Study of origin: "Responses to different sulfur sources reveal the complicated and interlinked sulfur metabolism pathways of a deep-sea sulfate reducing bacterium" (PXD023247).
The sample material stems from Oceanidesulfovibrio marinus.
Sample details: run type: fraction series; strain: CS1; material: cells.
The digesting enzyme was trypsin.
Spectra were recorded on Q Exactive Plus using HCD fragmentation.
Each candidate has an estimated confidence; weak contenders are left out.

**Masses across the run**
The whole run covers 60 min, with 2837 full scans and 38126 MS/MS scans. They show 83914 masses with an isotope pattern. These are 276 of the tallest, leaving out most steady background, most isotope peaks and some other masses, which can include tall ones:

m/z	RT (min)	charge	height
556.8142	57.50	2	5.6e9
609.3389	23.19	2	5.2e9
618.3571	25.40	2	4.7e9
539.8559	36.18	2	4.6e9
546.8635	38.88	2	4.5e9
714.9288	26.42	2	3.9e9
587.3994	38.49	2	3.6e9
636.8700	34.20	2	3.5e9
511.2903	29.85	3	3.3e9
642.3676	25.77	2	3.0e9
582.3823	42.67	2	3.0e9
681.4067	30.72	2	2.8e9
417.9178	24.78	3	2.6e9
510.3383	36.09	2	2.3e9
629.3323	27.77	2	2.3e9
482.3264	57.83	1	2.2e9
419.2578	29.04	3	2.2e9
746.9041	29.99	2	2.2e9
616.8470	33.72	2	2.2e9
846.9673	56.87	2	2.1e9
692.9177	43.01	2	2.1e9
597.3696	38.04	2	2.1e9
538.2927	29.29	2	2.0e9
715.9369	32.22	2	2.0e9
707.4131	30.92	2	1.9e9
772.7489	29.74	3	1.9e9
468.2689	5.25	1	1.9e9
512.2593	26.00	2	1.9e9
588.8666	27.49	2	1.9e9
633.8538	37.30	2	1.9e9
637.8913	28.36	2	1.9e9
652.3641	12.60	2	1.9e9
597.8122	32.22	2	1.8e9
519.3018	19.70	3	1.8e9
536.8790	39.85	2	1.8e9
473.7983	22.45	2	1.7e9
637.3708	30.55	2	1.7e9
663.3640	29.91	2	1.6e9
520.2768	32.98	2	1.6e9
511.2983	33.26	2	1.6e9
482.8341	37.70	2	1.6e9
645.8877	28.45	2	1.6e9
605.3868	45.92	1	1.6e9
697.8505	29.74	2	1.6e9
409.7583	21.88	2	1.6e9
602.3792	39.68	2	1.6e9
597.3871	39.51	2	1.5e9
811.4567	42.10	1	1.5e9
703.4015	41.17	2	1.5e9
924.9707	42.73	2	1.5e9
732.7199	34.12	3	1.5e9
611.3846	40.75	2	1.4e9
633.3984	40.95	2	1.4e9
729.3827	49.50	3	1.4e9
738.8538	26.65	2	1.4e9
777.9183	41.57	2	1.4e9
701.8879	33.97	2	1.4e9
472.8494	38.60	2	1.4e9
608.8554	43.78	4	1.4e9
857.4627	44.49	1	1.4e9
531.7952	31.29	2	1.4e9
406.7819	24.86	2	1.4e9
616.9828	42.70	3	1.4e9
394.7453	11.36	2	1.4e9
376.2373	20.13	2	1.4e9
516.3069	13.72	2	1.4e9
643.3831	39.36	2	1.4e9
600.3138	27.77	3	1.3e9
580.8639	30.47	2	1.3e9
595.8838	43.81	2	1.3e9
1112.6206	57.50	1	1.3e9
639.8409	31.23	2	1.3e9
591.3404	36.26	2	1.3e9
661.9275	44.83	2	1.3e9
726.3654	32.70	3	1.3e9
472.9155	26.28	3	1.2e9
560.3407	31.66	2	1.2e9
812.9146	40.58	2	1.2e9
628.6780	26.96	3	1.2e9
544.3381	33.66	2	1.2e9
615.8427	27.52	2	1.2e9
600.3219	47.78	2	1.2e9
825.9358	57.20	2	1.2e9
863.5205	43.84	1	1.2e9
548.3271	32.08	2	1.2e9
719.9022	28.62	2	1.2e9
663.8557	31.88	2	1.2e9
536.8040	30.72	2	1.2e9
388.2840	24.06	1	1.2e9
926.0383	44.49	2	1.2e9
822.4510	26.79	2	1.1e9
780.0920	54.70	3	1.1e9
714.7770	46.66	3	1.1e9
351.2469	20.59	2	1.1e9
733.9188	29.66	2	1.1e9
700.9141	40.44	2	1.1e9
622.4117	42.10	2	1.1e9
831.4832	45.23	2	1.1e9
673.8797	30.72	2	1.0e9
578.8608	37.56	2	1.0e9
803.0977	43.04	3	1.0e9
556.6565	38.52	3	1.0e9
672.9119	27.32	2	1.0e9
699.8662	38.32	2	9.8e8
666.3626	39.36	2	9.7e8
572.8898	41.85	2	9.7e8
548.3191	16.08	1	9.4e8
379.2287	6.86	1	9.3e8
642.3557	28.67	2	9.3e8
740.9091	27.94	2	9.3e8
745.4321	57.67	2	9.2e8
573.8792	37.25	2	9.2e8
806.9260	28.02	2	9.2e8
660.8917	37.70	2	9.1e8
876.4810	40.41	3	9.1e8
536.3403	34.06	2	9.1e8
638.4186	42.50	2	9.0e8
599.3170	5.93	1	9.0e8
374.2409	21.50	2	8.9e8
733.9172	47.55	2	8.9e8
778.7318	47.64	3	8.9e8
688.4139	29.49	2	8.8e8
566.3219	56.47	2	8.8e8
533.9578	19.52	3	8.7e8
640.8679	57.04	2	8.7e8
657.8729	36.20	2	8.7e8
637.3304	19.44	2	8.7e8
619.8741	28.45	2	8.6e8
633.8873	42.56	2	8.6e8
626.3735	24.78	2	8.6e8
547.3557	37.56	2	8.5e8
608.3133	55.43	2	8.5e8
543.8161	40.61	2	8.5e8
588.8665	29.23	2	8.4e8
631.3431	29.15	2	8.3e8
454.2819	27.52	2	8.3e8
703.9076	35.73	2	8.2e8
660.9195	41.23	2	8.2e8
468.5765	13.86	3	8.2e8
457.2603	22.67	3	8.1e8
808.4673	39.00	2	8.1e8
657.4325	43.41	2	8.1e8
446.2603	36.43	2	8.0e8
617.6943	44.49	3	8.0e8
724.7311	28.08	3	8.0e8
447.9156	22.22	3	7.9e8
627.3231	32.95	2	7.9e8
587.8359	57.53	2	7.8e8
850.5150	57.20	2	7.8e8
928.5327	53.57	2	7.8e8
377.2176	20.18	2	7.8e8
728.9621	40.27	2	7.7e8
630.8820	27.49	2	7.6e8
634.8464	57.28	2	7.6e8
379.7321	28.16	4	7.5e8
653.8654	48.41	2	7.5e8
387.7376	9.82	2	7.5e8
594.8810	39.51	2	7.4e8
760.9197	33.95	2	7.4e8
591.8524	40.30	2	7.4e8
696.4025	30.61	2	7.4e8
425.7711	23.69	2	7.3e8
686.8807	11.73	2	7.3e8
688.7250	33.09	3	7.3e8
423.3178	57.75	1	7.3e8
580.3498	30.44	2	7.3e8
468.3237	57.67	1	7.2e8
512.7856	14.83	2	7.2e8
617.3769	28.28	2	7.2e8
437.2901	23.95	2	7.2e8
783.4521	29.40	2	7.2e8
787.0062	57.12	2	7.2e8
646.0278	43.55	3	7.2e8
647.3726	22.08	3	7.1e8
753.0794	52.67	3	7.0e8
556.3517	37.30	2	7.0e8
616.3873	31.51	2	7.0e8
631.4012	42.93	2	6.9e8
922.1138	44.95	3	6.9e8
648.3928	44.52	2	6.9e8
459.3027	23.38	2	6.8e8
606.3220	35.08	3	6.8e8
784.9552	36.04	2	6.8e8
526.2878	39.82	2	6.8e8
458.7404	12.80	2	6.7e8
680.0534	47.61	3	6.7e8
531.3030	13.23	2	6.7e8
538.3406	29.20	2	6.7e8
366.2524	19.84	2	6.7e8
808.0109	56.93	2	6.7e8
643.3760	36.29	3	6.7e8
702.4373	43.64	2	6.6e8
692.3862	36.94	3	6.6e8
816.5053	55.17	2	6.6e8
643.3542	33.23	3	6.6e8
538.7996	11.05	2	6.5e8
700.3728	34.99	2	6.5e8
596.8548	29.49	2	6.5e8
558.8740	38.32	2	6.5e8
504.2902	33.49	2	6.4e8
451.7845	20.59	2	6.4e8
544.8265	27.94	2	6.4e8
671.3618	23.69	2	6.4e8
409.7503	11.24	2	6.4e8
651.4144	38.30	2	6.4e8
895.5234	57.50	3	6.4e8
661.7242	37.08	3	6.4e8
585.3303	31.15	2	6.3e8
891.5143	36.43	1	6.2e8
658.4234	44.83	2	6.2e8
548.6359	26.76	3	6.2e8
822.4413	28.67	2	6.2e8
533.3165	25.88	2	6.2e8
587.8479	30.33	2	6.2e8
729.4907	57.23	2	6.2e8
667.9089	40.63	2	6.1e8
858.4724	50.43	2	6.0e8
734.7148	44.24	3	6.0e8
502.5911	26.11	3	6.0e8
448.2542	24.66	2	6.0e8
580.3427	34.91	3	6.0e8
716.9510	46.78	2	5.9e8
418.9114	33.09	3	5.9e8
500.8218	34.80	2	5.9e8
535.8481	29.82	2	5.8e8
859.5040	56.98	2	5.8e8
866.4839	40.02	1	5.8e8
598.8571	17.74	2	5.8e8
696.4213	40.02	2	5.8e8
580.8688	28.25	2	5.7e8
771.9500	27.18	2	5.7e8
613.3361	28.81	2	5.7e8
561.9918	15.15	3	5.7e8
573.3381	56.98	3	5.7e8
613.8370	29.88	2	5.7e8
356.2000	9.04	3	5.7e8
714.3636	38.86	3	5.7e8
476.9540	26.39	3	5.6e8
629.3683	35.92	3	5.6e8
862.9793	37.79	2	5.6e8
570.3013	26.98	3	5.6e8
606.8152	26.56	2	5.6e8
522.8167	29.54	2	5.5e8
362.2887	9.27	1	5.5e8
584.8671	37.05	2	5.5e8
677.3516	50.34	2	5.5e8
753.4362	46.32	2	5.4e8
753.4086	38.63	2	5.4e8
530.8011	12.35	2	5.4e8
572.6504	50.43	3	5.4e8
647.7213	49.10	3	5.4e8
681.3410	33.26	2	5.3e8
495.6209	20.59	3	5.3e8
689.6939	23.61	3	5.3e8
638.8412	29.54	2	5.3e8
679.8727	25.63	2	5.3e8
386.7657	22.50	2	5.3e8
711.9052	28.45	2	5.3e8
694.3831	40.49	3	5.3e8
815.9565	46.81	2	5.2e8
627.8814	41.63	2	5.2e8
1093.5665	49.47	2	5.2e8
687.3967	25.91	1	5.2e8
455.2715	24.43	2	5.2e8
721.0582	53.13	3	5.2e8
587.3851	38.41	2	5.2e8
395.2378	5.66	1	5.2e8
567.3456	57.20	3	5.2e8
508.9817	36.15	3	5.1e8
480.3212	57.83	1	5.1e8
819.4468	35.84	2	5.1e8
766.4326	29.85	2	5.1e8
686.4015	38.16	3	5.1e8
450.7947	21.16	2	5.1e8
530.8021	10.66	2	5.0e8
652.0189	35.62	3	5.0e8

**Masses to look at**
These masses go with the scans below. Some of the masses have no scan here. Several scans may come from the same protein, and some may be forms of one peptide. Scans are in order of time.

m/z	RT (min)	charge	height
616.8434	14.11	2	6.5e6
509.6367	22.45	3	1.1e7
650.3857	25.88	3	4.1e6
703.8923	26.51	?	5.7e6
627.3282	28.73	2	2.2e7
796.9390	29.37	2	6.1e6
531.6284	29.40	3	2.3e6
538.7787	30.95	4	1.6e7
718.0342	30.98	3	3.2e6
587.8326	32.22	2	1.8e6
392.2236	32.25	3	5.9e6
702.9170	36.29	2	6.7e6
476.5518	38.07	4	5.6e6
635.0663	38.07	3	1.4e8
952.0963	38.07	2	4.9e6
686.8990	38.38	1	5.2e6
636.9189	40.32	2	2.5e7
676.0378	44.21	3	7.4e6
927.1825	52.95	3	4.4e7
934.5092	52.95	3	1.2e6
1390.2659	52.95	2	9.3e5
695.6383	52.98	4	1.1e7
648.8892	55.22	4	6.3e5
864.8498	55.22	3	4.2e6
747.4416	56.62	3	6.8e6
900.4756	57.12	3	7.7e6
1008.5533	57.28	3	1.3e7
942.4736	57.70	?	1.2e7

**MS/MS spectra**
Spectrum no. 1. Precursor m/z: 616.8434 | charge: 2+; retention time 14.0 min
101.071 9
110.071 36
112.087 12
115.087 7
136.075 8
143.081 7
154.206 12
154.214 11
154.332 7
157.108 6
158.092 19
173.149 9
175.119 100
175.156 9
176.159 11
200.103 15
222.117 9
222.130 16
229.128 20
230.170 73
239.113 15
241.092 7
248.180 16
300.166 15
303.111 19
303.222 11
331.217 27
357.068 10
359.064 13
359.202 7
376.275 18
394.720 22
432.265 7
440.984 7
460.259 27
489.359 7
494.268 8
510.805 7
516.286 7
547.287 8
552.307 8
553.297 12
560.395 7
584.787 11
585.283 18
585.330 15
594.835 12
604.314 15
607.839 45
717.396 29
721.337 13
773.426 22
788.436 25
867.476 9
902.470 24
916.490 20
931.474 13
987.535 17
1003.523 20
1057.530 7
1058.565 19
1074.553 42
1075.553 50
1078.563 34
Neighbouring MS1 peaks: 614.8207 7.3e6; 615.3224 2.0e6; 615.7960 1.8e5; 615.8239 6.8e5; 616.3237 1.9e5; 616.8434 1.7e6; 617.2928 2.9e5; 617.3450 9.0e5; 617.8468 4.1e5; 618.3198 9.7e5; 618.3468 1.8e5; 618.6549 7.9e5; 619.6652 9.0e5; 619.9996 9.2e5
Potential peptides:
1. [TMT6plex]-TESGLAQAAR: 0.99
Protein: FAD-binding protein (E8L03_00165, A0ABX6NB15)
Matched peaks:
y1	175.119
whole tag	230.170
precursor-H2O^2	607.839
b5	717.396
b1	331.217
b2	460.259
b6	788.436
y9	902.470
y8	773.426
b7	916.490
y2-NH3	229.128
y1-NH3	158.092
b9	1058.565
b8	987.535
y3-NH3	300.166
AQ internal	200.103
b4	604.314
imm(R-NH3)	112.087
a1	303.222
imm(Q)	101.071
b3	547.287
AA internal	143.081
AA-CO internal	115.087
a2	432.265
y5	516.286
y1-H2O	157.108

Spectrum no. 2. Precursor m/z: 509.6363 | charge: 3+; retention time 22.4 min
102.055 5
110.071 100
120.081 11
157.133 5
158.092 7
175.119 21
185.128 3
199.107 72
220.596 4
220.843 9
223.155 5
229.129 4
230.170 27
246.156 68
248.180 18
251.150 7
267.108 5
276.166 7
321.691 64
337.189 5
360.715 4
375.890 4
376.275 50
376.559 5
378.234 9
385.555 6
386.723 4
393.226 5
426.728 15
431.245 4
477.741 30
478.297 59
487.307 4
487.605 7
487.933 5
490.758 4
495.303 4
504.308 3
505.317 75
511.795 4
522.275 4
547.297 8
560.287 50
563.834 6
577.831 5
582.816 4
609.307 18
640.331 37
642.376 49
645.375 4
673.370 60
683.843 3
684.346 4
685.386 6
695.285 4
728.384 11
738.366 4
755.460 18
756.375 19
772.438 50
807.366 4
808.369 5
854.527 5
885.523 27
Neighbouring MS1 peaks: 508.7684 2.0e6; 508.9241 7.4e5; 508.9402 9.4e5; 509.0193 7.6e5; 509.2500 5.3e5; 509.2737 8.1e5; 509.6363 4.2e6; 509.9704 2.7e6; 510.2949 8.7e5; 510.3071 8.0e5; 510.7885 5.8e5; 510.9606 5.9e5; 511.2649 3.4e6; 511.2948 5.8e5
Potential peptides:
1. [TMT6plex]-SNEIVLHEK[TMT6plex]: 0.99
Protein: Sensory/regulatory protein RpfC (DQK91_13645, A0A6P1ZF91)
Matched peaks:
imm(H)	110.071
y2	505.317
y3^2	321.691
b4	673.370
y1	376.275
b3	560.287
b5	772.438
y3	642.376
whole tag	230.170
b6	885.523
y4	755.460
y4^2	378.234
LH internal	251.150
imm(E)	102.055
LH-CO internal	223.155
y5	854.527
HE internal	267.108
b2	431.245
y2-H2O	487.307
a4	645.375
b7^2	511.795

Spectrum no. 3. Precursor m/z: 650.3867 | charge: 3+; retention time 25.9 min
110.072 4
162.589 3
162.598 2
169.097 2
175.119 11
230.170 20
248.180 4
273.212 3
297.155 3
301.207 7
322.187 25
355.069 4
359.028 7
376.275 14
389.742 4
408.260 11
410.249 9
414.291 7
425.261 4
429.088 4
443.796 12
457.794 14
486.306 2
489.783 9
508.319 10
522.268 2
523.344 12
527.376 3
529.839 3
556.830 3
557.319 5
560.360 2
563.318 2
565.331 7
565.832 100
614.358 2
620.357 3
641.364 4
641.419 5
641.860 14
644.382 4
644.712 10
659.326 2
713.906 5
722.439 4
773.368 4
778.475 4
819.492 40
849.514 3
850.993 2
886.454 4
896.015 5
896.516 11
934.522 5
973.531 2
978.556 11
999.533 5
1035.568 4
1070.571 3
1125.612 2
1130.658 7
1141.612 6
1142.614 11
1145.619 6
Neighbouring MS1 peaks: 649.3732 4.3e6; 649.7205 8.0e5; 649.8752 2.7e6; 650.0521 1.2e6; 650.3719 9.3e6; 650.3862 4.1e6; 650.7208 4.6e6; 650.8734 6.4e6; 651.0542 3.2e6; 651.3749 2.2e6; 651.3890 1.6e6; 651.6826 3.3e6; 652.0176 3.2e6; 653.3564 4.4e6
Potential peptides:
1. [TMT6plex]-K[TMT6plex]NNVTDPAQFK[TMT6plex]: 0.99
Protein: Signal recognition particle receptor FtsY (ftsY, A0ABX6NIW8)
Matched peaks:
b6^2	565.832
y5	819.492
whole tag	230.170
y1	376.275
b4^2	457.794
y2	523.344
b3^2	408.260
precursor-NH3^3	644.712
b5^2	508.319
y5^2	410.249
b6	1130.658
y6	934.522
b9^2	713.906
b6-NH3^2	557.319
y4	722.439
y7	1035.568
precursor-H2O^3	644.382
b8-NH3^2	641.364
PAQ internal	297.155
b6-H2O^2	556.830
PA internal	169.097
b7^2	614.358
Likely also present: [TMT6plex]-ALLNHAEFR, 2+, precursor 650.37. Ions: y1 175.119, y2 322.187, b2 414.291, y4 522.268, b3 527.376, b4 641.419, y5 659.326, y6 773.368, b5 778.475, b6 849.514, y7 886.454, b7 978.556, y8 999.533

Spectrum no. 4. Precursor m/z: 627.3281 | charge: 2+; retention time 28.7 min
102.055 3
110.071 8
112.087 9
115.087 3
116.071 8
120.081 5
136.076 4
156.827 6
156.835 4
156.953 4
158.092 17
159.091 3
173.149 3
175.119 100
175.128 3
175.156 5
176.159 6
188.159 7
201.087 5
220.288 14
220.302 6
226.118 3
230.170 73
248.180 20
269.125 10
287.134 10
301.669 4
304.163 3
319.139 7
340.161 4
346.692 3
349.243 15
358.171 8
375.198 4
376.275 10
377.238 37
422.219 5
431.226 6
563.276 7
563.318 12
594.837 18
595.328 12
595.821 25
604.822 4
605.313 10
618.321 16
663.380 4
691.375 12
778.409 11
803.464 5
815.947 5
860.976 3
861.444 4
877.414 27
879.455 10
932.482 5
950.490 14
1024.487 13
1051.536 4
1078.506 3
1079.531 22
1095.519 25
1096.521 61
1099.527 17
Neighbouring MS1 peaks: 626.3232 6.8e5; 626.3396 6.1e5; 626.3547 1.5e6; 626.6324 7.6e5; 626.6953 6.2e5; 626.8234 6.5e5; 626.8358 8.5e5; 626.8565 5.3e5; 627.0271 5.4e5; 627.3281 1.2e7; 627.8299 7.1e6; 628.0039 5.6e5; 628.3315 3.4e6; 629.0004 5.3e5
Potential peptides:
1. [TMT6plex]-FWQSTAER: 0.99
Protein: YeeE/YedE family protein (DQK91_15580, A0A6P1ZDV5)
Matched peaks:
y1	175.119
whole tag	230.170
b1	377.238
y7	877.414
b7	1079.531
y1-NH3	158.092
precursor-H2O^2	618.321
a1	349.243
b6	950.490
b3	691.375
b2	563.318
b4	778.409
b5	879.455
y2-NH3	287.134
imm(R-NH3)	112.087
y3-NH3	358.171
y5	563.276
AE internal	201.087
imm(F)	120.081
b6-H2O	932.482
y3	375.198
a3	663.380
a7	1051.536
b5-H2O	861.444
imm(E)	102.055
y2	304.163
imm(W)	159.091

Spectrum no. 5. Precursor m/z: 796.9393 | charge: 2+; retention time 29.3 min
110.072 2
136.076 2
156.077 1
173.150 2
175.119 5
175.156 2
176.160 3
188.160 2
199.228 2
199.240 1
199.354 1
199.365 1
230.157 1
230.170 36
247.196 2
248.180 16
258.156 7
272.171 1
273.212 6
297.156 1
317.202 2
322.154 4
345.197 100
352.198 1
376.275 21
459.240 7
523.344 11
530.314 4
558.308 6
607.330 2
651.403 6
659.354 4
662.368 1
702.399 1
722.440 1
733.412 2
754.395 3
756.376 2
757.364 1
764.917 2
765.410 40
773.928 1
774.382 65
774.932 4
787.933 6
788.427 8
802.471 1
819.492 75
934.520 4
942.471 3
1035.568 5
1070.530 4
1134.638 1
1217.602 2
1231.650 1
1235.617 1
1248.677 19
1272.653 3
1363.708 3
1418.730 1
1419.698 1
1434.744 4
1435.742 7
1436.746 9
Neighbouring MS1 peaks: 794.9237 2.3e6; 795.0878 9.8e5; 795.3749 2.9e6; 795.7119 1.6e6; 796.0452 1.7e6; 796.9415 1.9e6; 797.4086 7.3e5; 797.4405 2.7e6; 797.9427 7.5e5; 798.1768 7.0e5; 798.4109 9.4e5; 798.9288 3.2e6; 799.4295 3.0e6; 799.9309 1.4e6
Compared with scan 3, the neutral mass is about 356.27 Da lighter. The peaks in common include that scan's y1, y2, y4, y5, y6 and y7. Moved by the same mass: scan 3's b6 to 774.382 (b5 here).
Potential peptides:
1. [TMT6plex]-N[Deamidated]NVTDPAQFK[TMT6plex]: 0.99
Protein: Signal recognition particle receptor FtsY (ftsY, A0ABX6NIW8)
Matched peaks:
b1	345.197
y5	819.492
b5	774.382
whole tag	230.170
y1	376.275
y9	1248.677
y2	523.344
precursor-NH3^2	788.427
b2	459.240
precursor-H2O^2	787.933
y3	651.403
b3	558.308
y7	1035.568
b4	659.354
y6	934.520
a3	530.314
b8	1070.530
b7	942.471
a1	317.202
b5-H2O	756.376
b9	1217.602
PAQ internal	297.156
y9-NH3	1231.650
y8	1134.638
y4	722.440
y5-NH3	802.471

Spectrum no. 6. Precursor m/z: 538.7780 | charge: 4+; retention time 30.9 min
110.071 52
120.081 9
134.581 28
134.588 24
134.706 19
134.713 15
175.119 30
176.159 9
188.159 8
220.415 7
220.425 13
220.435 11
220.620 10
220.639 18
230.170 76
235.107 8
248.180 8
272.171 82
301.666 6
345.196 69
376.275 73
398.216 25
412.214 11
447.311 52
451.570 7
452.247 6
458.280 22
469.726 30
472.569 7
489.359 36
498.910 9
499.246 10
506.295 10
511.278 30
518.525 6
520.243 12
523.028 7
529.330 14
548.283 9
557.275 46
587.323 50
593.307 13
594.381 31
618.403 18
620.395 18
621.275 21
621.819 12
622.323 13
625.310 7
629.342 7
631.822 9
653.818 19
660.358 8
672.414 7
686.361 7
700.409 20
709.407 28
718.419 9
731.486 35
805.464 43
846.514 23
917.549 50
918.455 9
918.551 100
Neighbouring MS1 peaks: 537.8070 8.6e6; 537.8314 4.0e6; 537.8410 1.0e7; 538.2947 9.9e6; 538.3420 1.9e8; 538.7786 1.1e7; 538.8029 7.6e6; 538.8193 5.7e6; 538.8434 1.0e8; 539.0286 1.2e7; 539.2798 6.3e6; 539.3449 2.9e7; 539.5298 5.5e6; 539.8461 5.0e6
Potential peptides:
1. [TMT6plex]-M[Oxidation]EDLRPFDGHDFAK[TMT6plex]: 0.99
Protein: Signal recognition particle receptor FtsY (ftsY, A0ABX6NIW8)
Matched peaks:
whole tag	230.170
y1	376.275
imm(H)	110.071
y2	447.311
b3-CH4SO	557.275
y3	594.381
y11^3	511.278
y4	709.407
b3	621.275
b9^2	653.818
b11^3	520.243
y9^2	631.822
imm(F)	120.081
b8^2	625.310
y6^2	452.247

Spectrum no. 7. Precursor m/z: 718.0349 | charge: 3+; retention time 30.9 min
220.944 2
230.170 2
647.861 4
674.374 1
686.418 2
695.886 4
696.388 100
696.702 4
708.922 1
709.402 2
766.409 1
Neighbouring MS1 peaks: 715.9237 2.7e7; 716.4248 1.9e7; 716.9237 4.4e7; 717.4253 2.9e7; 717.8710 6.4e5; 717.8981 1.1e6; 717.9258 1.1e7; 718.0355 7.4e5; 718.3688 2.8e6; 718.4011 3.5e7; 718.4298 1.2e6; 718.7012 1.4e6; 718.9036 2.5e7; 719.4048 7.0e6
Potential peptides:
1. [TMT6plex]-M[Oxidation]EDLRPFDGHDFAK[TMT6plex]: 0.60
2. none of these: 0.40
Protein: Signal recognition particle receptor FtsY (ftsY, A0ABX6NIW8), if the peptide is right
Matched peaks:
precursor-CH4SO^3	696.702
whole tag	230.170
y4	709.402
y11^2	766.409

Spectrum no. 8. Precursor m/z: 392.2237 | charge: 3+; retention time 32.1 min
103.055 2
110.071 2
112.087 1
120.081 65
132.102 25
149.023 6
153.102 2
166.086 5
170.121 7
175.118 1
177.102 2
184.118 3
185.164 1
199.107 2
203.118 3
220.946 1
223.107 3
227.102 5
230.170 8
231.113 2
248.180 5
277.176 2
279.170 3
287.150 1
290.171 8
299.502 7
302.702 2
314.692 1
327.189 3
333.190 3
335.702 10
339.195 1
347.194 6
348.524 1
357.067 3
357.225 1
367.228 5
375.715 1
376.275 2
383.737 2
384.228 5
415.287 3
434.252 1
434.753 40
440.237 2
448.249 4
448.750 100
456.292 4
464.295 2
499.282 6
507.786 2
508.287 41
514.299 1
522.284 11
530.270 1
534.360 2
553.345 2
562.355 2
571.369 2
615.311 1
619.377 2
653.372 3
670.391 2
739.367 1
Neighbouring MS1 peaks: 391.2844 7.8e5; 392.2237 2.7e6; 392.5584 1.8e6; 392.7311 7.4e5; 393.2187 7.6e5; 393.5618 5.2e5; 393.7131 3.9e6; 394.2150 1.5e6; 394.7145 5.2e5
Potential peptides:
1. [TMT6plex]-HFRPEFL: 0.98
Protein: Chaperone protein ClpB (clpB, A0ABX6NDD3)
Matched peaks:
b5^2	448.750
imm(F)	120.081
y1	132.102
b6^2	522.284
b3^2	335.702
whole tag	230.170
b4^2	384.228
PE internal	227.102
b1	367.228
b3-NH3^2	327.189
b1^2	184.118
b3-NH3	653.372
y2	279.170
PE-CO internal	199.107
b5-NH3^2	440.237
b3	670.391
imm(H)	110.071
FRPE internal	530.270
imm(R-NH3)	112.087
b2	514.299
b4-NH3^2	375.715

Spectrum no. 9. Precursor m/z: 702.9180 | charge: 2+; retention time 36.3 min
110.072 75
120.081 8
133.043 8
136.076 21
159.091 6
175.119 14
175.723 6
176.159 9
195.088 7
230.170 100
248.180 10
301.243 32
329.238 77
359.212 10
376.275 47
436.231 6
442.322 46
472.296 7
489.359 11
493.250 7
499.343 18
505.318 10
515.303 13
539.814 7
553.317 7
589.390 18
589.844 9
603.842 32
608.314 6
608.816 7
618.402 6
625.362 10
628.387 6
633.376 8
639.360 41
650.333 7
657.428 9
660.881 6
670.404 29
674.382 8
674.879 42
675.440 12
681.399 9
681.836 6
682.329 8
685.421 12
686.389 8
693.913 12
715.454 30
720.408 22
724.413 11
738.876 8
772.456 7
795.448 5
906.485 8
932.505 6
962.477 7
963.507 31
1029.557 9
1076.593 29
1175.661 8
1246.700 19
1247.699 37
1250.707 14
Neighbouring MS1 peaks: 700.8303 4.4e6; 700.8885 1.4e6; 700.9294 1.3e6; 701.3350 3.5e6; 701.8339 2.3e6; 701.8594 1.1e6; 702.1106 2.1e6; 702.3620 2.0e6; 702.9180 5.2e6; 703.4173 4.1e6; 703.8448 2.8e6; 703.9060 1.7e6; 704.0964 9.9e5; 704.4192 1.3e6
Potential peptides:
1. [TMT6plex]-VLGWSQEK[TMT6plex]: 0.99
Protein: Sensory/regulatory protein RpfC (DQK91_13645, A0A6P1ZF91)
Matched peaks:
whole tag	230.170
b1	329.238
y1	376.275
b2	442.322
a1	301.243
y6	963.507
y7	1076.593
y4	720.408
b3	499.343
b4	685.421
precursor-H2O^2	693.913
y2	505.318
a4	657.428
b7	1029.557
y5	906.485
y3	633.376
b5	772.456
imm(W)	159.091
Likely also present: [TMT6plex]-GIDIYTHGEM[Oxidation]IPC[Carbamidomethyl]HGYPELK[TMT6plex], 4+, precursor 701.86. Ions: y2 489.359, b3 515.303, y3 618.402, b4 628.387, y4 715.454

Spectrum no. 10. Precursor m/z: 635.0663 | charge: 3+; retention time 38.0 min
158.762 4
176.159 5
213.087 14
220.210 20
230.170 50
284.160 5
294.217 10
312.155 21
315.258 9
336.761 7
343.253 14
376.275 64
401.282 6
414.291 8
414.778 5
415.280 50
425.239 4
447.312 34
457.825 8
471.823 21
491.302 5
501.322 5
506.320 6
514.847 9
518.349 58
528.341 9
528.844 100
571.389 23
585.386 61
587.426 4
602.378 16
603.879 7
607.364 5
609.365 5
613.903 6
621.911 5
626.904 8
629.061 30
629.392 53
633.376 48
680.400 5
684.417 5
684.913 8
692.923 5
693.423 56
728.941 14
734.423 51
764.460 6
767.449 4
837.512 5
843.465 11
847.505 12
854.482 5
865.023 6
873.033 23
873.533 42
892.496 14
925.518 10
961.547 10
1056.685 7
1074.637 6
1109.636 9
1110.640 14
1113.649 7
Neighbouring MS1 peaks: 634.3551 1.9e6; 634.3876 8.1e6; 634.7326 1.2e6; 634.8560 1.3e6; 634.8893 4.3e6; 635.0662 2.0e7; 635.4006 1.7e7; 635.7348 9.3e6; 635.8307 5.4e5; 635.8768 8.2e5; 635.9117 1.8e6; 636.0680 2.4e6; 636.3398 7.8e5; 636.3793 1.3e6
Potential peptides:
1. [TMT6plex]-K[TMT6plex]IELNLTDAAK[TMT6plex]: 0.99
Protein: Chaperone protein ClpB (clpB, A0ABX6NDD3)
Matched peaks:
b5^2	528.844
y1	376.275
b6^2	585.386
y3	518.349
b8^2	693.423
precursor-NH3^3	629.392
y5	734.423
b3^2	415.280
whole tag	230.170
y4	633.376
y2	447.312
precursor-H2O^3	629.061
b4^2	471.823
b9^2	728.941
y6	847.505
b1^2	294.217
y7	961.547
b8-NH3^2	684.913
b7-H2O^2	626.904
b5	1056.685
b10^2	764.460
y8	1074.637
b8-H2O^2	684.417
y3-NH3	501.322
b1	587.426
Likely also present: [TMT6plex]-LASYLDK[TMT6plex], 2+, precursor 634.39. Ions: b2 414.291, y2 491.302, y4 767.449, y5 854.482, b6 892.496, y6 925.518

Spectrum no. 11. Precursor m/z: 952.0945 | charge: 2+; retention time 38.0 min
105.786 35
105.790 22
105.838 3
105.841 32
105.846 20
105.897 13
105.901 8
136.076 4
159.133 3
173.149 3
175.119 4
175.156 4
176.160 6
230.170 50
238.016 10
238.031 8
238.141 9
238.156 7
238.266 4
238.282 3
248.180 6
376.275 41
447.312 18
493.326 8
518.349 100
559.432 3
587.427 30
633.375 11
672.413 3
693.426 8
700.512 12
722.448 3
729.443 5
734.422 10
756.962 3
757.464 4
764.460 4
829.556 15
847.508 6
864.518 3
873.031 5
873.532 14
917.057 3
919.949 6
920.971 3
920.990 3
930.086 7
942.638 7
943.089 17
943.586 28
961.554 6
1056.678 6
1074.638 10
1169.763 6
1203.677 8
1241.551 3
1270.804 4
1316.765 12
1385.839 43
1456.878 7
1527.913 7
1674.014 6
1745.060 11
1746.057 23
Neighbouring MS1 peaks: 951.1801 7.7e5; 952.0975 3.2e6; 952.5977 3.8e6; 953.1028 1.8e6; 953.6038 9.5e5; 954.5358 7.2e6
Same neutral mass as scan 10, at another charge and at about the same time. The peaks in common include scan 10's y1, y2, y3, y4, y5, y6, y7 and y8.
Potential peptides:
1. [TMT6plex]-K[TMT6plex]IELNLTDAAK[TMT6plex]: 0.99
Protein: Chaperone protein ClpB (clpB, A0ABX6NDD3)
Matched peaks:
y3	518.349
whole tag	230.170
b8	1385.839
y1	376.275
b1	587.427
precursor-NH3^2	943.586
y2	447.312
precursor-H2O^2	943.089
b3	829.556
b2	700.512
y10	1316.765
y4	633.375
y5	734.422
y8	1074.638
b8^2	693.426
y9	1203.677
b4	942.638
b10	1527.913
b9	1456.878
y6	847.508
y7	961.554
b6	1169.763
b5	1056.678
b7	1270.804
b10^2	764.460
a1	559.432

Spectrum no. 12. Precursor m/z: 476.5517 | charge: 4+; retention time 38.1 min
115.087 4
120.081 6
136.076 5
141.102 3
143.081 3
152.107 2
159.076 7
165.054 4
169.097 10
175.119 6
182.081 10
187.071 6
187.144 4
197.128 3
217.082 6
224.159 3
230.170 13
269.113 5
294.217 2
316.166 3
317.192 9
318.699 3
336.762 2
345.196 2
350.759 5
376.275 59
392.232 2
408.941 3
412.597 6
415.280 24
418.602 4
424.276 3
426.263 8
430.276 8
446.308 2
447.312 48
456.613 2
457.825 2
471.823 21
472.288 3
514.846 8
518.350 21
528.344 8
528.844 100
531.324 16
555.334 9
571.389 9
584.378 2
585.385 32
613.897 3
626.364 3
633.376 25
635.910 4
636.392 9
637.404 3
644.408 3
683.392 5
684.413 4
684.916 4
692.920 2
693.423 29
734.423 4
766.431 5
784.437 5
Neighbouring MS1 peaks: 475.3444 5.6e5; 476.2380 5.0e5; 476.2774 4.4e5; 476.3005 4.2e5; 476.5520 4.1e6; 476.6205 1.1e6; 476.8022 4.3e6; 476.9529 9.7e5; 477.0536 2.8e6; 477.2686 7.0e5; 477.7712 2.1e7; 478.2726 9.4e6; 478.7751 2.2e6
The same neutral mass as scan 10, at another charge and at about the same time. Shared peaks include that scan's b5^2, b6^2, b8^2, y1, y2, y3, y4 and y5.
Potential peptides:
1. [TMT6plex]-K[TMT6plex]IELNLTDAAK[TMT6plex]: 0.99
Protein: Chaperone protein ClpB (clpB, A0ABX6NDD3)
Matched peaks:
b5^2	528.844
y1	376.275
y2	447.312
b6^2	585.385
b8^2	693.423
y4	633.376
b3^2	415.280
b4^2	471.823
y3	518.350
whole tag	230.170
y4^2	317.192
DA-CO internal	159.076
TD internal	217.082
DA internal	187.071
b2^2	350.759
b7^2	635.910
y5	734.423
AA-CO internal	115.087
b8-NH3^2	684.916
b8-H2O^2	684.413
y2^2	224.159
AA internal	143.081
b1^2	294.217

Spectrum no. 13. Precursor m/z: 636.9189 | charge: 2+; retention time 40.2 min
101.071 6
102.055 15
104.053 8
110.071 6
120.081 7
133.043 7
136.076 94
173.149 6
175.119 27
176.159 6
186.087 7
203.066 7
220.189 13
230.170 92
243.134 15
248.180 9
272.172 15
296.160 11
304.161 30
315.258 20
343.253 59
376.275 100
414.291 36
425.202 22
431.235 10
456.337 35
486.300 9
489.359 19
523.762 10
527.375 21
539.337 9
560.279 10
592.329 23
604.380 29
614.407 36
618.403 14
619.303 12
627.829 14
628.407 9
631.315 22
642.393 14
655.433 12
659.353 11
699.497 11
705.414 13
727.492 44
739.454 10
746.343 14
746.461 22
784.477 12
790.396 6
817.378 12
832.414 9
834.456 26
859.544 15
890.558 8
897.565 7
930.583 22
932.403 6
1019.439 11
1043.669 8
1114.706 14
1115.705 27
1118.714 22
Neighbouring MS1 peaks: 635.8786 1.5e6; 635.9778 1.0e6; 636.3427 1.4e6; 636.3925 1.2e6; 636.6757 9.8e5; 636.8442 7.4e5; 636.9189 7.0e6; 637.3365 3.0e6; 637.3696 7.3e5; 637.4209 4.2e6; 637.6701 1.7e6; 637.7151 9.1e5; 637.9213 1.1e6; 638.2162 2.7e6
Potential peptides:
1. [TMT6plex]-LAIQELK[TMT6plex]: 0.99
Protein: Uncharacterized protein (E8L03_19770, A0ABX6NK11)
Matched peaks:
y1	376.275
whole tag	230.170
b1	343.253
b2	414.291
y6	930.583
y4	746.461
b3	527.375
a1	315.258
y2	489.359
y5	859.544
imm(E)	102.055
y3	618.403
b4	655.433
b5	784.477
precursor-NH3^2	628.407
b6	897.565
imm(Q)	101.071

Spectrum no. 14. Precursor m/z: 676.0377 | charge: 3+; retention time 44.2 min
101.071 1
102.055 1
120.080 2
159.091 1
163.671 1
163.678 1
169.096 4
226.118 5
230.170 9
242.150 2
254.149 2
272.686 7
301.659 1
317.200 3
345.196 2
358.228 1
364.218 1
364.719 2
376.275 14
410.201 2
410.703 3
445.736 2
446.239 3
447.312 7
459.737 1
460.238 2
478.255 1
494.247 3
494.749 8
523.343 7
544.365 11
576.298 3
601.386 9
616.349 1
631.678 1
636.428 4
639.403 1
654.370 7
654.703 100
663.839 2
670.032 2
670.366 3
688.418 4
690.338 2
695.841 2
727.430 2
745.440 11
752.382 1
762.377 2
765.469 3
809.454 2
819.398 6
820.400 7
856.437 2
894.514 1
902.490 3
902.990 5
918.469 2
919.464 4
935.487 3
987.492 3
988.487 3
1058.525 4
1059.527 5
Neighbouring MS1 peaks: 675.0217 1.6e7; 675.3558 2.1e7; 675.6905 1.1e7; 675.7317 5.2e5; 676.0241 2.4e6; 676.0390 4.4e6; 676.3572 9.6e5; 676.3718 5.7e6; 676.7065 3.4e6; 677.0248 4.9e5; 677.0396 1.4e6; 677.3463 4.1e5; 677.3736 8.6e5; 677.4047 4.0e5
Potential peptides:
1. [TMT6plex]-DLM[Oxidation]REELEEIFK[TMT6plex]: 0.90
Protein: Signal recognition particle receptor FtsY (ftsY, A0ABX6NIW8)
Matched peaks:
precursor-CH4SO^3	654.703
y1	376.275
whole tag	230.170
y2	523.343
y3	636.428
y4	765.469
precursor-NH3^3	670.366
a1	317.200
b5^2 isotope	446.239
b5^2	445.736
b1	345.196
precursor-H2O^3	670.032
imm(F)	120.080
b9^2	695.841
imm(E)	102.055
y5	894.514
b10^2	752.382

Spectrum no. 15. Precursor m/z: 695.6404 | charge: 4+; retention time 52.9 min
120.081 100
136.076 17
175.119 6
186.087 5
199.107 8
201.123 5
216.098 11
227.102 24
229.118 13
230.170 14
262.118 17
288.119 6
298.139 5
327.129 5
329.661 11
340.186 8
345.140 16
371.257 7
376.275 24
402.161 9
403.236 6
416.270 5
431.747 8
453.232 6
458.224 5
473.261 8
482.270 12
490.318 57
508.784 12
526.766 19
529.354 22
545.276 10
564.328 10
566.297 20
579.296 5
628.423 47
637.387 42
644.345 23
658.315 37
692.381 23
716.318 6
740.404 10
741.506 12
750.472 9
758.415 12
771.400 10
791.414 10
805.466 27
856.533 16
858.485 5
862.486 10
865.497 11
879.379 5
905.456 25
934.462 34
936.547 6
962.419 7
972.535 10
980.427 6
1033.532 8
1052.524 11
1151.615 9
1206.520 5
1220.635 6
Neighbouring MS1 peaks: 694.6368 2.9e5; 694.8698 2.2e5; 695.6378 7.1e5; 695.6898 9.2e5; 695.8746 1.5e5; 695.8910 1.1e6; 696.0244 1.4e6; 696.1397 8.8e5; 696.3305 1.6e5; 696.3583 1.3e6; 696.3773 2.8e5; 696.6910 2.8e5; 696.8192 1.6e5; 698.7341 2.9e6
Potential peptides:
1. [TMT6plex]-SVLVLDSTTGQNALSQADLFNK[TMT6plex]: 0.99
Protein: Signal recognition particle receptor FtsY (ftsY, A0ABX6NIW8)
Matched peaks:
imm(F)	120.081
y2	490.318
b4	628.423
y3	637.387
y1	376.275
b3	529.354
b6	856.533
whole tag	230.170
b5	741.506
y5	865.497
y4	750.472
y8	1151.615
SQAD internal	402.161
b2	416.270
Likely also present: [TMT6plex]-EANVFNFVYLPQEER, 3+, precursor 695.36. Ions: y1 175.119, y5 658.315, y6 771.400, y7 934.462, y8 1033.532

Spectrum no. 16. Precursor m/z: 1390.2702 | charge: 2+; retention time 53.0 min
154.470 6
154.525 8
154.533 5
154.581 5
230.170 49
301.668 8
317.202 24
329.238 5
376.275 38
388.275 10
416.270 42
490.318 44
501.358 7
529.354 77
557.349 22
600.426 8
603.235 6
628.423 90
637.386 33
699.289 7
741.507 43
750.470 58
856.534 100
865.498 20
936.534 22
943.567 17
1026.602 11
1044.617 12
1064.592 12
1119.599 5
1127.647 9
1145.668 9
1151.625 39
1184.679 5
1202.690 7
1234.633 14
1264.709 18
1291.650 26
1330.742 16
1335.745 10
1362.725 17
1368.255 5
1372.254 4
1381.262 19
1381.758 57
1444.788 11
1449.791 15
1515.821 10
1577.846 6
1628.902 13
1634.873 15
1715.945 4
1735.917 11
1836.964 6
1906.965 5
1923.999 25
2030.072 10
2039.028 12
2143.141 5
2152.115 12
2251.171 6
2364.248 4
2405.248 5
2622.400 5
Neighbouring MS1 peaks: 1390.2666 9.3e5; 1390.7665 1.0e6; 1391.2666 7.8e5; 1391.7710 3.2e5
Same neutral mass as scan 15, at another charge and at about the same time. Shared peaks include scan 15's b5, b6, y1, y2, y3, y4, y5 and y8.
Potential peptides:
1. [TMT6plex]-SVLVLDSTTGQNALSQADLFNK[TMT6plex]: 0.99
Protein: Signal recognition particle receptor FtsY (ftsY, A0ABX6NIW8)
Matched peaks:
b6	856.534
b4	628.423
b3	529.354
y4	750.470
precursor-NH3^2	1381.758
whole tag	230.170
y2	490.318
b5	741.507
b2	416.270
y8	1151.625
y1	376.275
y3	637.386
y16	1923.999
b1	317.202
y6	936.534
y5	865.498
precursor-H2O^2	1381.262
y9	1264.709
b7	943.567
b11	1330.742
y13	1634.873
y11	1449.791
b14	1628.902
b8	1044.617
y18	2152.115
y17	2039.028
y7	1064.592
y14	1735.917
b12	1444.788
b8-H2O	1026.602
y10	1335.745
b18	2030.072
b13	1515.821
a2	388.275
b9-H2O	1127.647
b9	1145.668
a4	600.426
a3	501.358
b10	1202.690
y15	1836.964
y12	1577.846
y19	2251.171
b10-H2O	1184.679
b19	2143.141
y16-NH3	1906.965
b15	1715.945
y20	2364.248

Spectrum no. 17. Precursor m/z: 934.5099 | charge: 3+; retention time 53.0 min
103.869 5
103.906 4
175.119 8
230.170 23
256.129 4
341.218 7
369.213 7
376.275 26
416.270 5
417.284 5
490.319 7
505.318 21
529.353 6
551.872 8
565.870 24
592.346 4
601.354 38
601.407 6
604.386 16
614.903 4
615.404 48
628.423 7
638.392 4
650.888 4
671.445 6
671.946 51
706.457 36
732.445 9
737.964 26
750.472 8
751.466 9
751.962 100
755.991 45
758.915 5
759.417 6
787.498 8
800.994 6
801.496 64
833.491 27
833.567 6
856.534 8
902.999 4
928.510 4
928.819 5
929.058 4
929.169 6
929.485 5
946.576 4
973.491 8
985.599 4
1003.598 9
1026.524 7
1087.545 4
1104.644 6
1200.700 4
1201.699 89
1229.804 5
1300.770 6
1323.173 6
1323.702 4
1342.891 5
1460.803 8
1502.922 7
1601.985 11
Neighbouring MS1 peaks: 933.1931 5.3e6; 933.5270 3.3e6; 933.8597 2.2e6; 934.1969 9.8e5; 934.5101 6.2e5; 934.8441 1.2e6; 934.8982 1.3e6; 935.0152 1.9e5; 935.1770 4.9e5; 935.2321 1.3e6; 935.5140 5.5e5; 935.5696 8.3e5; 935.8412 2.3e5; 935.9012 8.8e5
Potential peptides:
1. [TMT6plex]-SVLVLDSTTGQNALSQADLFNK[TMT6plex] plus a sodium ion in place of a proton (+21.982 Da), site not determined: 0.35
2. none of these: 0.65
Protein: Signal recognition particle receptor FtsY (ftsY, A0ABX6NIW8), if the peptide is right
Matched peaks:
y1	376.275
whole tag	230.170
b6	856.534
y4	750.472
y16^2	973.491
b4	628.423
y2	490.319
b3	529.353
b2	416.270
precursor-H2O^3	928.510
y18^2	1087.545

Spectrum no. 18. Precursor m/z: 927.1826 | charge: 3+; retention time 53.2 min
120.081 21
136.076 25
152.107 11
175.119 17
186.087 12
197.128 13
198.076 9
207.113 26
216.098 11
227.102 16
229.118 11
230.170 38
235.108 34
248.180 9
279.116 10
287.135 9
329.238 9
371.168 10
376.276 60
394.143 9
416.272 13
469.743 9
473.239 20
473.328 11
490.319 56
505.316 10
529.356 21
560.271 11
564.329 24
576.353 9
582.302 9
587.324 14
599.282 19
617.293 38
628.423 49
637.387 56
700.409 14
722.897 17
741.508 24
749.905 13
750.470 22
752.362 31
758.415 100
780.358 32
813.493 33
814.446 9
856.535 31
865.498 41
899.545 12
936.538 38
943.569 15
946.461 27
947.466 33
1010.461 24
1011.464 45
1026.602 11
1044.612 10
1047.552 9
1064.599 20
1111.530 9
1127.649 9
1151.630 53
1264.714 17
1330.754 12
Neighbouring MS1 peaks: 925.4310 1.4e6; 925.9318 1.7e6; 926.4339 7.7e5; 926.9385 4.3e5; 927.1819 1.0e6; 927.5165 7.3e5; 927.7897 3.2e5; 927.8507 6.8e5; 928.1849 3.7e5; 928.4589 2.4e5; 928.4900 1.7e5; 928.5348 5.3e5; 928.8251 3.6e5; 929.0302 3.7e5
Same neutral mass as scan 16, at another charge and at about the same time. Recurring here: that scan's y2, y3, y4, y5, y6, y7, y8 and y9.
Potential peptides:
1. [TMT6plex]-SVLVLDSTTGQNALSQADLFNK[TMT6plex]: 0.99
Protein: Signal recognition particle receptor FtsY (ftsY, A0ABX6NIW8)
Matched peaks:
y1	376.276
y2	490.319
y3	637.387
y8	1151.630
b4	628.423
y5	865.498
whole tag	230.170
y6	936.538
b6	856.535
b5	741.508
y4	750.470
b3	529.356
imm(F)	120.081
y7	1064.599
y9	1264.714
b7	943.569
b2	416.272
b11	1330.754
GQ internal	186.087
LD internal	229.118
SQ internal	216.098
b8-H2O	1026.602
GQNA internal	371.168
b8	1044.612
b9-H2O	1127.649
TGQ internal	287.135

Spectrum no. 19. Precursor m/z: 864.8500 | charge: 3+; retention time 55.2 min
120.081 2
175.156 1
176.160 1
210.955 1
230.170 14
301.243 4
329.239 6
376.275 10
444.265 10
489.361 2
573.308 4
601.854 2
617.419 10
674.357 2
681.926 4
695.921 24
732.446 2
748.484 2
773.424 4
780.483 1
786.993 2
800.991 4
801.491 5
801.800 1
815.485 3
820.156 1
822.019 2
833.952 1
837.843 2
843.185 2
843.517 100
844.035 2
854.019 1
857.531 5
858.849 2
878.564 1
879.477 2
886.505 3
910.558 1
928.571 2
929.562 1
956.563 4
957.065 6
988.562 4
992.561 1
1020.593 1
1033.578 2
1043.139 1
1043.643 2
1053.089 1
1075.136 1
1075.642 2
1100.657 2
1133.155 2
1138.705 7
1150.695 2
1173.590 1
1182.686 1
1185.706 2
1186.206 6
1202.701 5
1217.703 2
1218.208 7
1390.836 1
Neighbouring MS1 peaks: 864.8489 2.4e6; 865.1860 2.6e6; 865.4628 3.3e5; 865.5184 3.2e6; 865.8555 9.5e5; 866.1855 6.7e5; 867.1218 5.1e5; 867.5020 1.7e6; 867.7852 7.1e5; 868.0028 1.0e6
Potential peptides:
1. [TMT6plex]-VDETVLFK[TMT6plex]PLLM[Oxidation]DQLK[TMT6plex]: 0.99
Protein: Chaperone protein ClpB (clpB, A0ABX6NDD3)
Matched peaks:
precursor-CH4SO^3	843.517
b8^2	695.921
whole tag	230.170
y1	376.275
y3	617.419
b2	444.265
y8-CH4SO	1138.705
b1	329.239
b10^2 isotope	801.491
b11^2	857.531
y8	1202.701
b10^2	800.991
a1	301.243
b3	573.308
b5	773.424
b13^2	988.562
b6	886.505
y5-CH4SO	815.485
b4	674.357
y4	732.446
y9-CH4SO^2	748.484
y14^2 isotope	1075.642
b7	1033.578
y2	489.361
y14-CH4SO^2 isotope	1043.643
precursor-H2O^3	858.849
y8^2	601.854
y6-CH4SO	928.571
imm(F)	120.081
y10-CH4SO^2	822.019
y5	879.477
y11-CH4SO^2	878.564
y14^2	1075.136
b8	1390.836
y9^2	780.483
y14-CH4SO^2	1043.139
y10^2	854.019
y11^2	910.558
y6	992.561

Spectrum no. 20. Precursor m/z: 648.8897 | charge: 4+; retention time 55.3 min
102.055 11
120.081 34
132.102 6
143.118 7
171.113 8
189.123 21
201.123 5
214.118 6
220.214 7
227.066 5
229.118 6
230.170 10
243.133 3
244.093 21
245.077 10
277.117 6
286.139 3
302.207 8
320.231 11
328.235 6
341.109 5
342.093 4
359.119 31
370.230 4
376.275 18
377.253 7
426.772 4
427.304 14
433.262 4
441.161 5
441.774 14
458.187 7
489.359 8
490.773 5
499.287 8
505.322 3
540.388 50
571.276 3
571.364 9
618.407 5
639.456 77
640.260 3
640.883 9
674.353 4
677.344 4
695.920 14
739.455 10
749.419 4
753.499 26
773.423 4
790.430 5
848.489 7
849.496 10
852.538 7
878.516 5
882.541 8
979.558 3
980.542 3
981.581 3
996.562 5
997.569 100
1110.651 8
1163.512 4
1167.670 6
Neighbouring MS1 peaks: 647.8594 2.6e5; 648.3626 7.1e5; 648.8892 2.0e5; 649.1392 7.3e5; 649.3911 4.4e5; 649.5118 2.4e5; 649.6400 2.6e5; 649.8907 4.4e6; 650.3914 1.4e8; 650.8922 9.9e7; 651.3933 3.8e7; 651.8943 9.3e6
Same neutral mass as scan 19, in a different charge state and at about the same time. Shared peaks include scan 19's b4, b5, b8^2, y1 and y2.
Potential peptides:
1. [TMT6plex]-VDETVLFK[TMT6plex]PLLM[Oxidation]DQLK[TMT6plex]: 0.90
Protein: Chaperone protein ClpB (clpB, A0ABX6NDD3)
Matched peaks:
imm(F)	120.081
y1	376.275
b8^2	695.920
imm(E)	102.055
whole tag	230.170
y2	489.359
b5	773.423
b4	674.353
b13-H2O^2	979.558

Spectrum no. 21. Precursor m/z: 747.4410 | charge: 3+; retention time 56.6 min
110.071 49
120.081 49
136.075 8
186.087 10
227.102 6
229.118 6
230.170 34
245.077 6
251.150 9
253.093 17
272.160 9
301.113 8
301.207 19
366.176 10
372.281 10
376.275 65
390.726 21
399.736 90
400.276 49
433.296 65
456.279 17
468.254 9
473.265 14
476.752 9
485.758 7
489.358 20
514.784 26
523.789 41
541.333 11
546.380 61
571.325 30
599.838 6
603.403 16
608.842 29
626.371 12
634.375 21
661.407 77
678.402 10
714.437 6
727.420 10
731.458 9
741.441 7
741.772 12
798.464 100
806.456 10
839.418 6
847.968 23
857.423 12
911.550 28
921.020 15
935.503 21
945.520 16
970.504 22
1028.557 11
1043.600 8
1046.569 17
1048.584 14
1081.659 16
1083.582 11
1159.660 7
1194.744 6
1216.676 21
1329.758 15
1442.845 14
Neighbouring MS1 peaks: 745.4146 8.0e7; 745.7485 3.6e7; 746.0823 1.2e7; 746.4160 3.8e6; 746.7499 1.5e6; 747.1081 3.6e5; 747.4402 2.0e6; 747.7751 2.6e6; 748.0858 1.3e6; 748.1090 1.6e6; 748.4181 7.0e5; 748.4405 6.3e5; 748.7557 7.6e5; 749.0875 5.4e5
Potential peptides:
1. [TMT6plex]-AVPETAFTLGLLHDIGK[TMT6plex]: 0.99
Protein: HDOD domain-containing protein (E8L03_04065, A0ABX6NC28)
Matched peaks:
y5^2	399.736
y4	661.407
y2	433.296
y1	376.275
y3	546.380
imm(H)	110.071
b2	400.276
imm(F)	120.081
whole tag	230.170
y6	911.550
b14^2	847.968
b10	1216.676
b1	301.207
y6^2	456.279
HD internal	253.093
b8	1046.569
y8	1081.659
b7	945.520
y15^2	921.020
b11	1329.758
b12	1442.845
precursor-H2O^3 isotope	741.772
b4	626.371
y8^2	541.333
b8-H2O	1028.557
b5	727.420
a2	372.281
LHD internal	366.176
TLG internal	272.160
LH internal	251.150
precursor-H2O^3	741.441
b9	1159.660
DI internal	229.118
y9	1194.744
PE internal	227.102

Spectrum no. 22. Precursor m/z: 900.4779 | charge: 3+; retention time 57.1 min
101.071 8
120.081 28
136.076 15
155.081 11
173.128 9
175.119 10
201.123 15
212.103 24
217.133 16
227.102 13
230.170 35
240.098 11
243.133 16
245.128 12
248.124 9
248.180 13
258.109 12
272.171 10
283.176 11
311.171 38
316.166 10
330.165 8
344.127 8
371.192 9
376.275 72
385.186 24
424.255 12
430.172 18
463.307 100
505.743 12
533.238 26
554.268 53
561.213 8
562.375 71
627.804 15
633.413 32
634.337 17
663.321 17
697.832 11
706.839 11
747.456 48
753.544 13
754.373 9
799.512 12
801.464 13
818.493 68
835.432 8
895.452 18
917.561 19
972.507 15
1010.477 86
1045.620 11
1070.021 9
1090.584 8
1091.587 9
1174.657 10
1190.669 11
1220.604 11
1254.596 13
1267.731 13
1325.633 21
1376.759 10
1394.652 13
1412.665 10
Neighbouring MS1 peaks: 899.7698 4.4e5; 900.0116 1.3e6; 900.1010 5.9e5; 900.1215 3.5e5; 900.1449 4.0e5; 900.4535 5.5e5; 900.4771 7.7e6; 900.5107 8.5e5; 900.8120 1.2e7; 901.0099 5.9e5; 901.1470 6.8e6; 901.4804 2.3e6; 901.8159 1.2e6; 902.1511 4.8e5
Potential peptides:
1. [TMT6plex]-FQEFNDPFASLEQVANAVSK[TMT6plex]: 0.99
Protein: HDOD domain-containing protein (E8L03_04065, A0ABX6NC28)
Matched peaks:
y2	463.307
b6	1010.477
y1	376.275
y3	562.375
y6	818.493
y5	747.456
whole tag	230.170
y4	633.413
imm(F)	120.081
b9	1325.633
y7	917.561
b5	895.452
b3	634.337
PF-CO internal	217.133
LE internal	243.133
SL internal	201.123
b8	1254.596
y6-NH3	801.464
b10-H2O	1394.652
PF internal	245.128
QE internal	258.109
QE-H2O internal	240.098
y8	1045.620
b10	1412.665
PFA internal	316.166
y9	1174.657
LEQ internal	371.192
SL-CO internal	173.128
imm(Q)	101.071
SLE internal	330.165

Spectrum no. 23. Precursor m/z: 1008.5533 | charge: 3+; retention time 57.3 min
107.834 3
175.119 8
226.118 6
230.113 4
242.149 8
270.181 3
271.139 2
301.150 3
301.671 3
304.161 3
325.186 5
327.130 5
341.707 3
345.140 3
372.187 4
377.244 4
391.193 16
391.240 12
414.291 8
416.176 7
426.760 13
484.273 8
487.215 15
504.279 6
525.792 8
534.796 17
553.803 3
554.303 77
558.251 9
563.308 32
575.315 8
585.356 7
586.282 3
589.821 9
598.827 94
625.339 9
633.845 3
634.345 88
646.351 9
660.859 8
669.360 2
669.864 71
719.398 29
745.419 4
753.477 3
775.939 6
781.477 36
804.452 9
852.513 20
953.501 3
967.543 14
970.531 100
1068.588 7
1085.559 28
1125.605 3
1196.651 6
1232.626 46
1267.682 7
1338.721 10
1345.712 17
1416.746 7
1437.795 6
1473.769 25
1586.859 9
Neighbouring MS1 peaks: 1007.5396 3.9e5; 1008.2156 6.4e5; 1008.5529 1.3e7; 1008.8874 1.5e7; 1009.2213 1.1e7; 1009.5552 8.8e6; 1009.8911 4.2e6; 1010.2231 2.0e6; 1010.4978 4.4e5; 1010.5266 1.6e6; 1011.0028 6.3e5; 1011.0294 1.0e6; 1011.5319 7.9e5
Potential peptides:
1. [TMT6plex]-AIGGGPVADTGAAAVLGALFDPQVAALSER: 0.99
Protein: Pyruvate formate lyase-activating protein (E8L03_16580, A0ABX6NL42)
Matched peaks:
y9	970.531
y11	1232.626
b7	781.477
y10	1085.559
y14	1473.769
b8	852.513
y12	1345.712
y3	391.193
b9	967.543
b14	1338.721
y15	1586.859
y6	646.351
y5	575.315
y1	175.119
AAV internal	242.149
b2	414.291
b5	585.356
y13	1416.746
b10	1068.588
b13	1267.682
b12	1196.651
y4	504.279
b15	1437.795
PQ internal	226.118
PQV internal	325.186
TGA internal	230.113
y7	745.419
y2	304.161
b11	1125.605
ADTG internal	345.140
y9-NH3	953.501
TGAA internal	301.150
VLG internal	270.181
a7	753.477
GAAA internal	271.139

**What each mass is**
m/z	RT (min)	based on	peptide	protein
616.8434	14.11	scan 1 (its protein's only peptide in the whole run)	[TMT6plex]-TESGLAQAAR	FAD-binding protein (A0ABX6NB15) (rests on one peptide)
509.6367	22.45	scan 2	[TMT6plex]-SNEIVLHEK[TMT6plex]	Sensory/regulatory protein RpfC (A0A6P1ZF91)
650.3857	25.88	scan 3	[TMT6plex]-K[TMT6plex]NNVTDPAQFK[TMT6plex]	ftsY
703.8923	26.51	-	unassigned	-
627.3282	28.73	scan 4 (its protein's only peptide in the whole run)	[TMT6plex]-FWQSTAER	YeeE/YedE family protein (A0A6P1ZDV5) (rests on one peptide)
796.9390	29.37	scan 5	[TMT6plex]-N[Deamidated]NVTDPAQFK[TMT6plex]	ftsY
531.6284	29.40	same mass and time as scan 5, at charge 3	[TMT6plex]-N[Deamidated]NVTDPAQFK[TMT6plex]	ftsY
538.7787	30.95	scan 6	[TMT6plex]-M[Oxidation]EDLRPFDGHDFAK[TMT6plex]	ftsY
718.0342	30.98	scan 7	[TMT6plex]-M[Oxidation]EDLRPFDGHDFAK[TMT6plex] (uncertain)	ftsY, if the peptide is right
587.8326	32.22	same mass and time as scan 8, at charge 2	[TMT6plex]-HFRPEFL	clpB
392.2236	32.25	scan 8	[TMT6plex]-HFRPEFL	clpB
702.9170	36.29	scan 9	[TMT6plex]-VLGWSQEK[TMT6plex]	Sensory/regulatory protein RpfC (A0A6P1ZF91)
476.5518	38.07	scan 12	[TMT6plex]-K[TMT6plex]IELNLTDAAK[TMT6plex]	clpB
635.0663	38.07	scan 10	[TMT6plex]-K[TMT6plex]IELNLTDAAK[TMT6plex]	clpB
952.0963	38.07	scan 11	[TMT6plex]-K[TMT6plex]IELNLTDAAK[TMT6plex]	clpB
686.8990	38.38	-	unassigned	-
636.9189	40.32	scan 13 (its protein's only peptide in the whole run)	[TMT6plex]-LAIQELK[TMT6plex]	Uncharacterized protein (A0ABX6NK11) (rests on one peptide)
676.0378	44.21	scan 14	[TMT6plex]-DLM[Oxidation]REELEEIFK[TMT6plex]	ftsY
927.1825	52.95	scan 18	[TMT6plex]-SVLVLDSTTGQNALSQADLFNK[TMT6plex]	ftsY
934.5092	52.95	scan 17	[TMT6plex]-SVLVLDSTTGQNALSQADLFNK[TMT6plex] and a sodium ion in place of a proton (+21.982 Da), position not fixed by the fragments (only a guess)	ftsY, if the peptide is right
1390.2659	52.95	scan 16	[TMT6plex]-SVLVLDSTTGQNALSQADLFNK[TMT6plex]	ftsY
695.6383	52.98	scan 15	[TMT6plex]-SVLVLDSTTGQNALSQADLFNK[TMT6plex]	ftsY
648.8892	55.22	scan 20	[TMT6plex]-VDETVLFK[TMT6plex]PLLM[Oxidation]DQLK[TMT6plex]	clpB
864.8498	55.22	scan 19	[TMT6plex]-VDETVLFK[TMT6plex]PLLM[Oxidation]DQLK[TMT6plex]	clpB
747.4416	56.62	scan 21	[TMT6plex]-AVPETAFTLGLLHDIGK[TMT6plex]	HDOD domain-containing protein (A0ABX6NC28)
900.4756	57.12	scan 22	[TMT6plex]-FQEFNDPFASLEQVANAVSK[TMT6plex]	HDOD domain-containing protein (A0ABX6NC28)
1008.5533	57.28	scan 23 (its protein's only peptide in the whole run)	[TMT6plex]-AIGGGPVADTGAAAVLGALFDPQVAALSER	Pyruvate formate lyase-activating protein (A0ABX6NL42) (rests on one peptide)
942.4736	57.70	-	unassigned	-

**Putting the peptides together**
- Scans 2 and 9: 2 peptides of Sensory/regulatory protein RpfC (DQK91_13645, A0A6P1ZF91). These scans cover residues 441-449 and 763-770 of its 1236 residues.
- Scans 3, 5, 6, 14, 15, 16 and 18: 5 peptides of Signal recognition particle receptor FtsY (ftsY, A0ABX6NIW8). These scans cover residues 255-277, 410-431 and 472-485 of its 489 residues. Scans 7 and 17 may belong here too.
- Scans 8, 10, 11, 12, 19 and 20: 3 peptides of Chaperone protein ClpB (clpB, A0ABX6NDD3). These scans cover residues 762-768, 771-786 and 804-814 of its 884 residues.
- Scans 21 and 22: 2 peptides of HDOD domain-containing protein (E8L03_04065, A0ABX6NC28). These scans cover residues 124-143 and 227-243 of its 396 residues.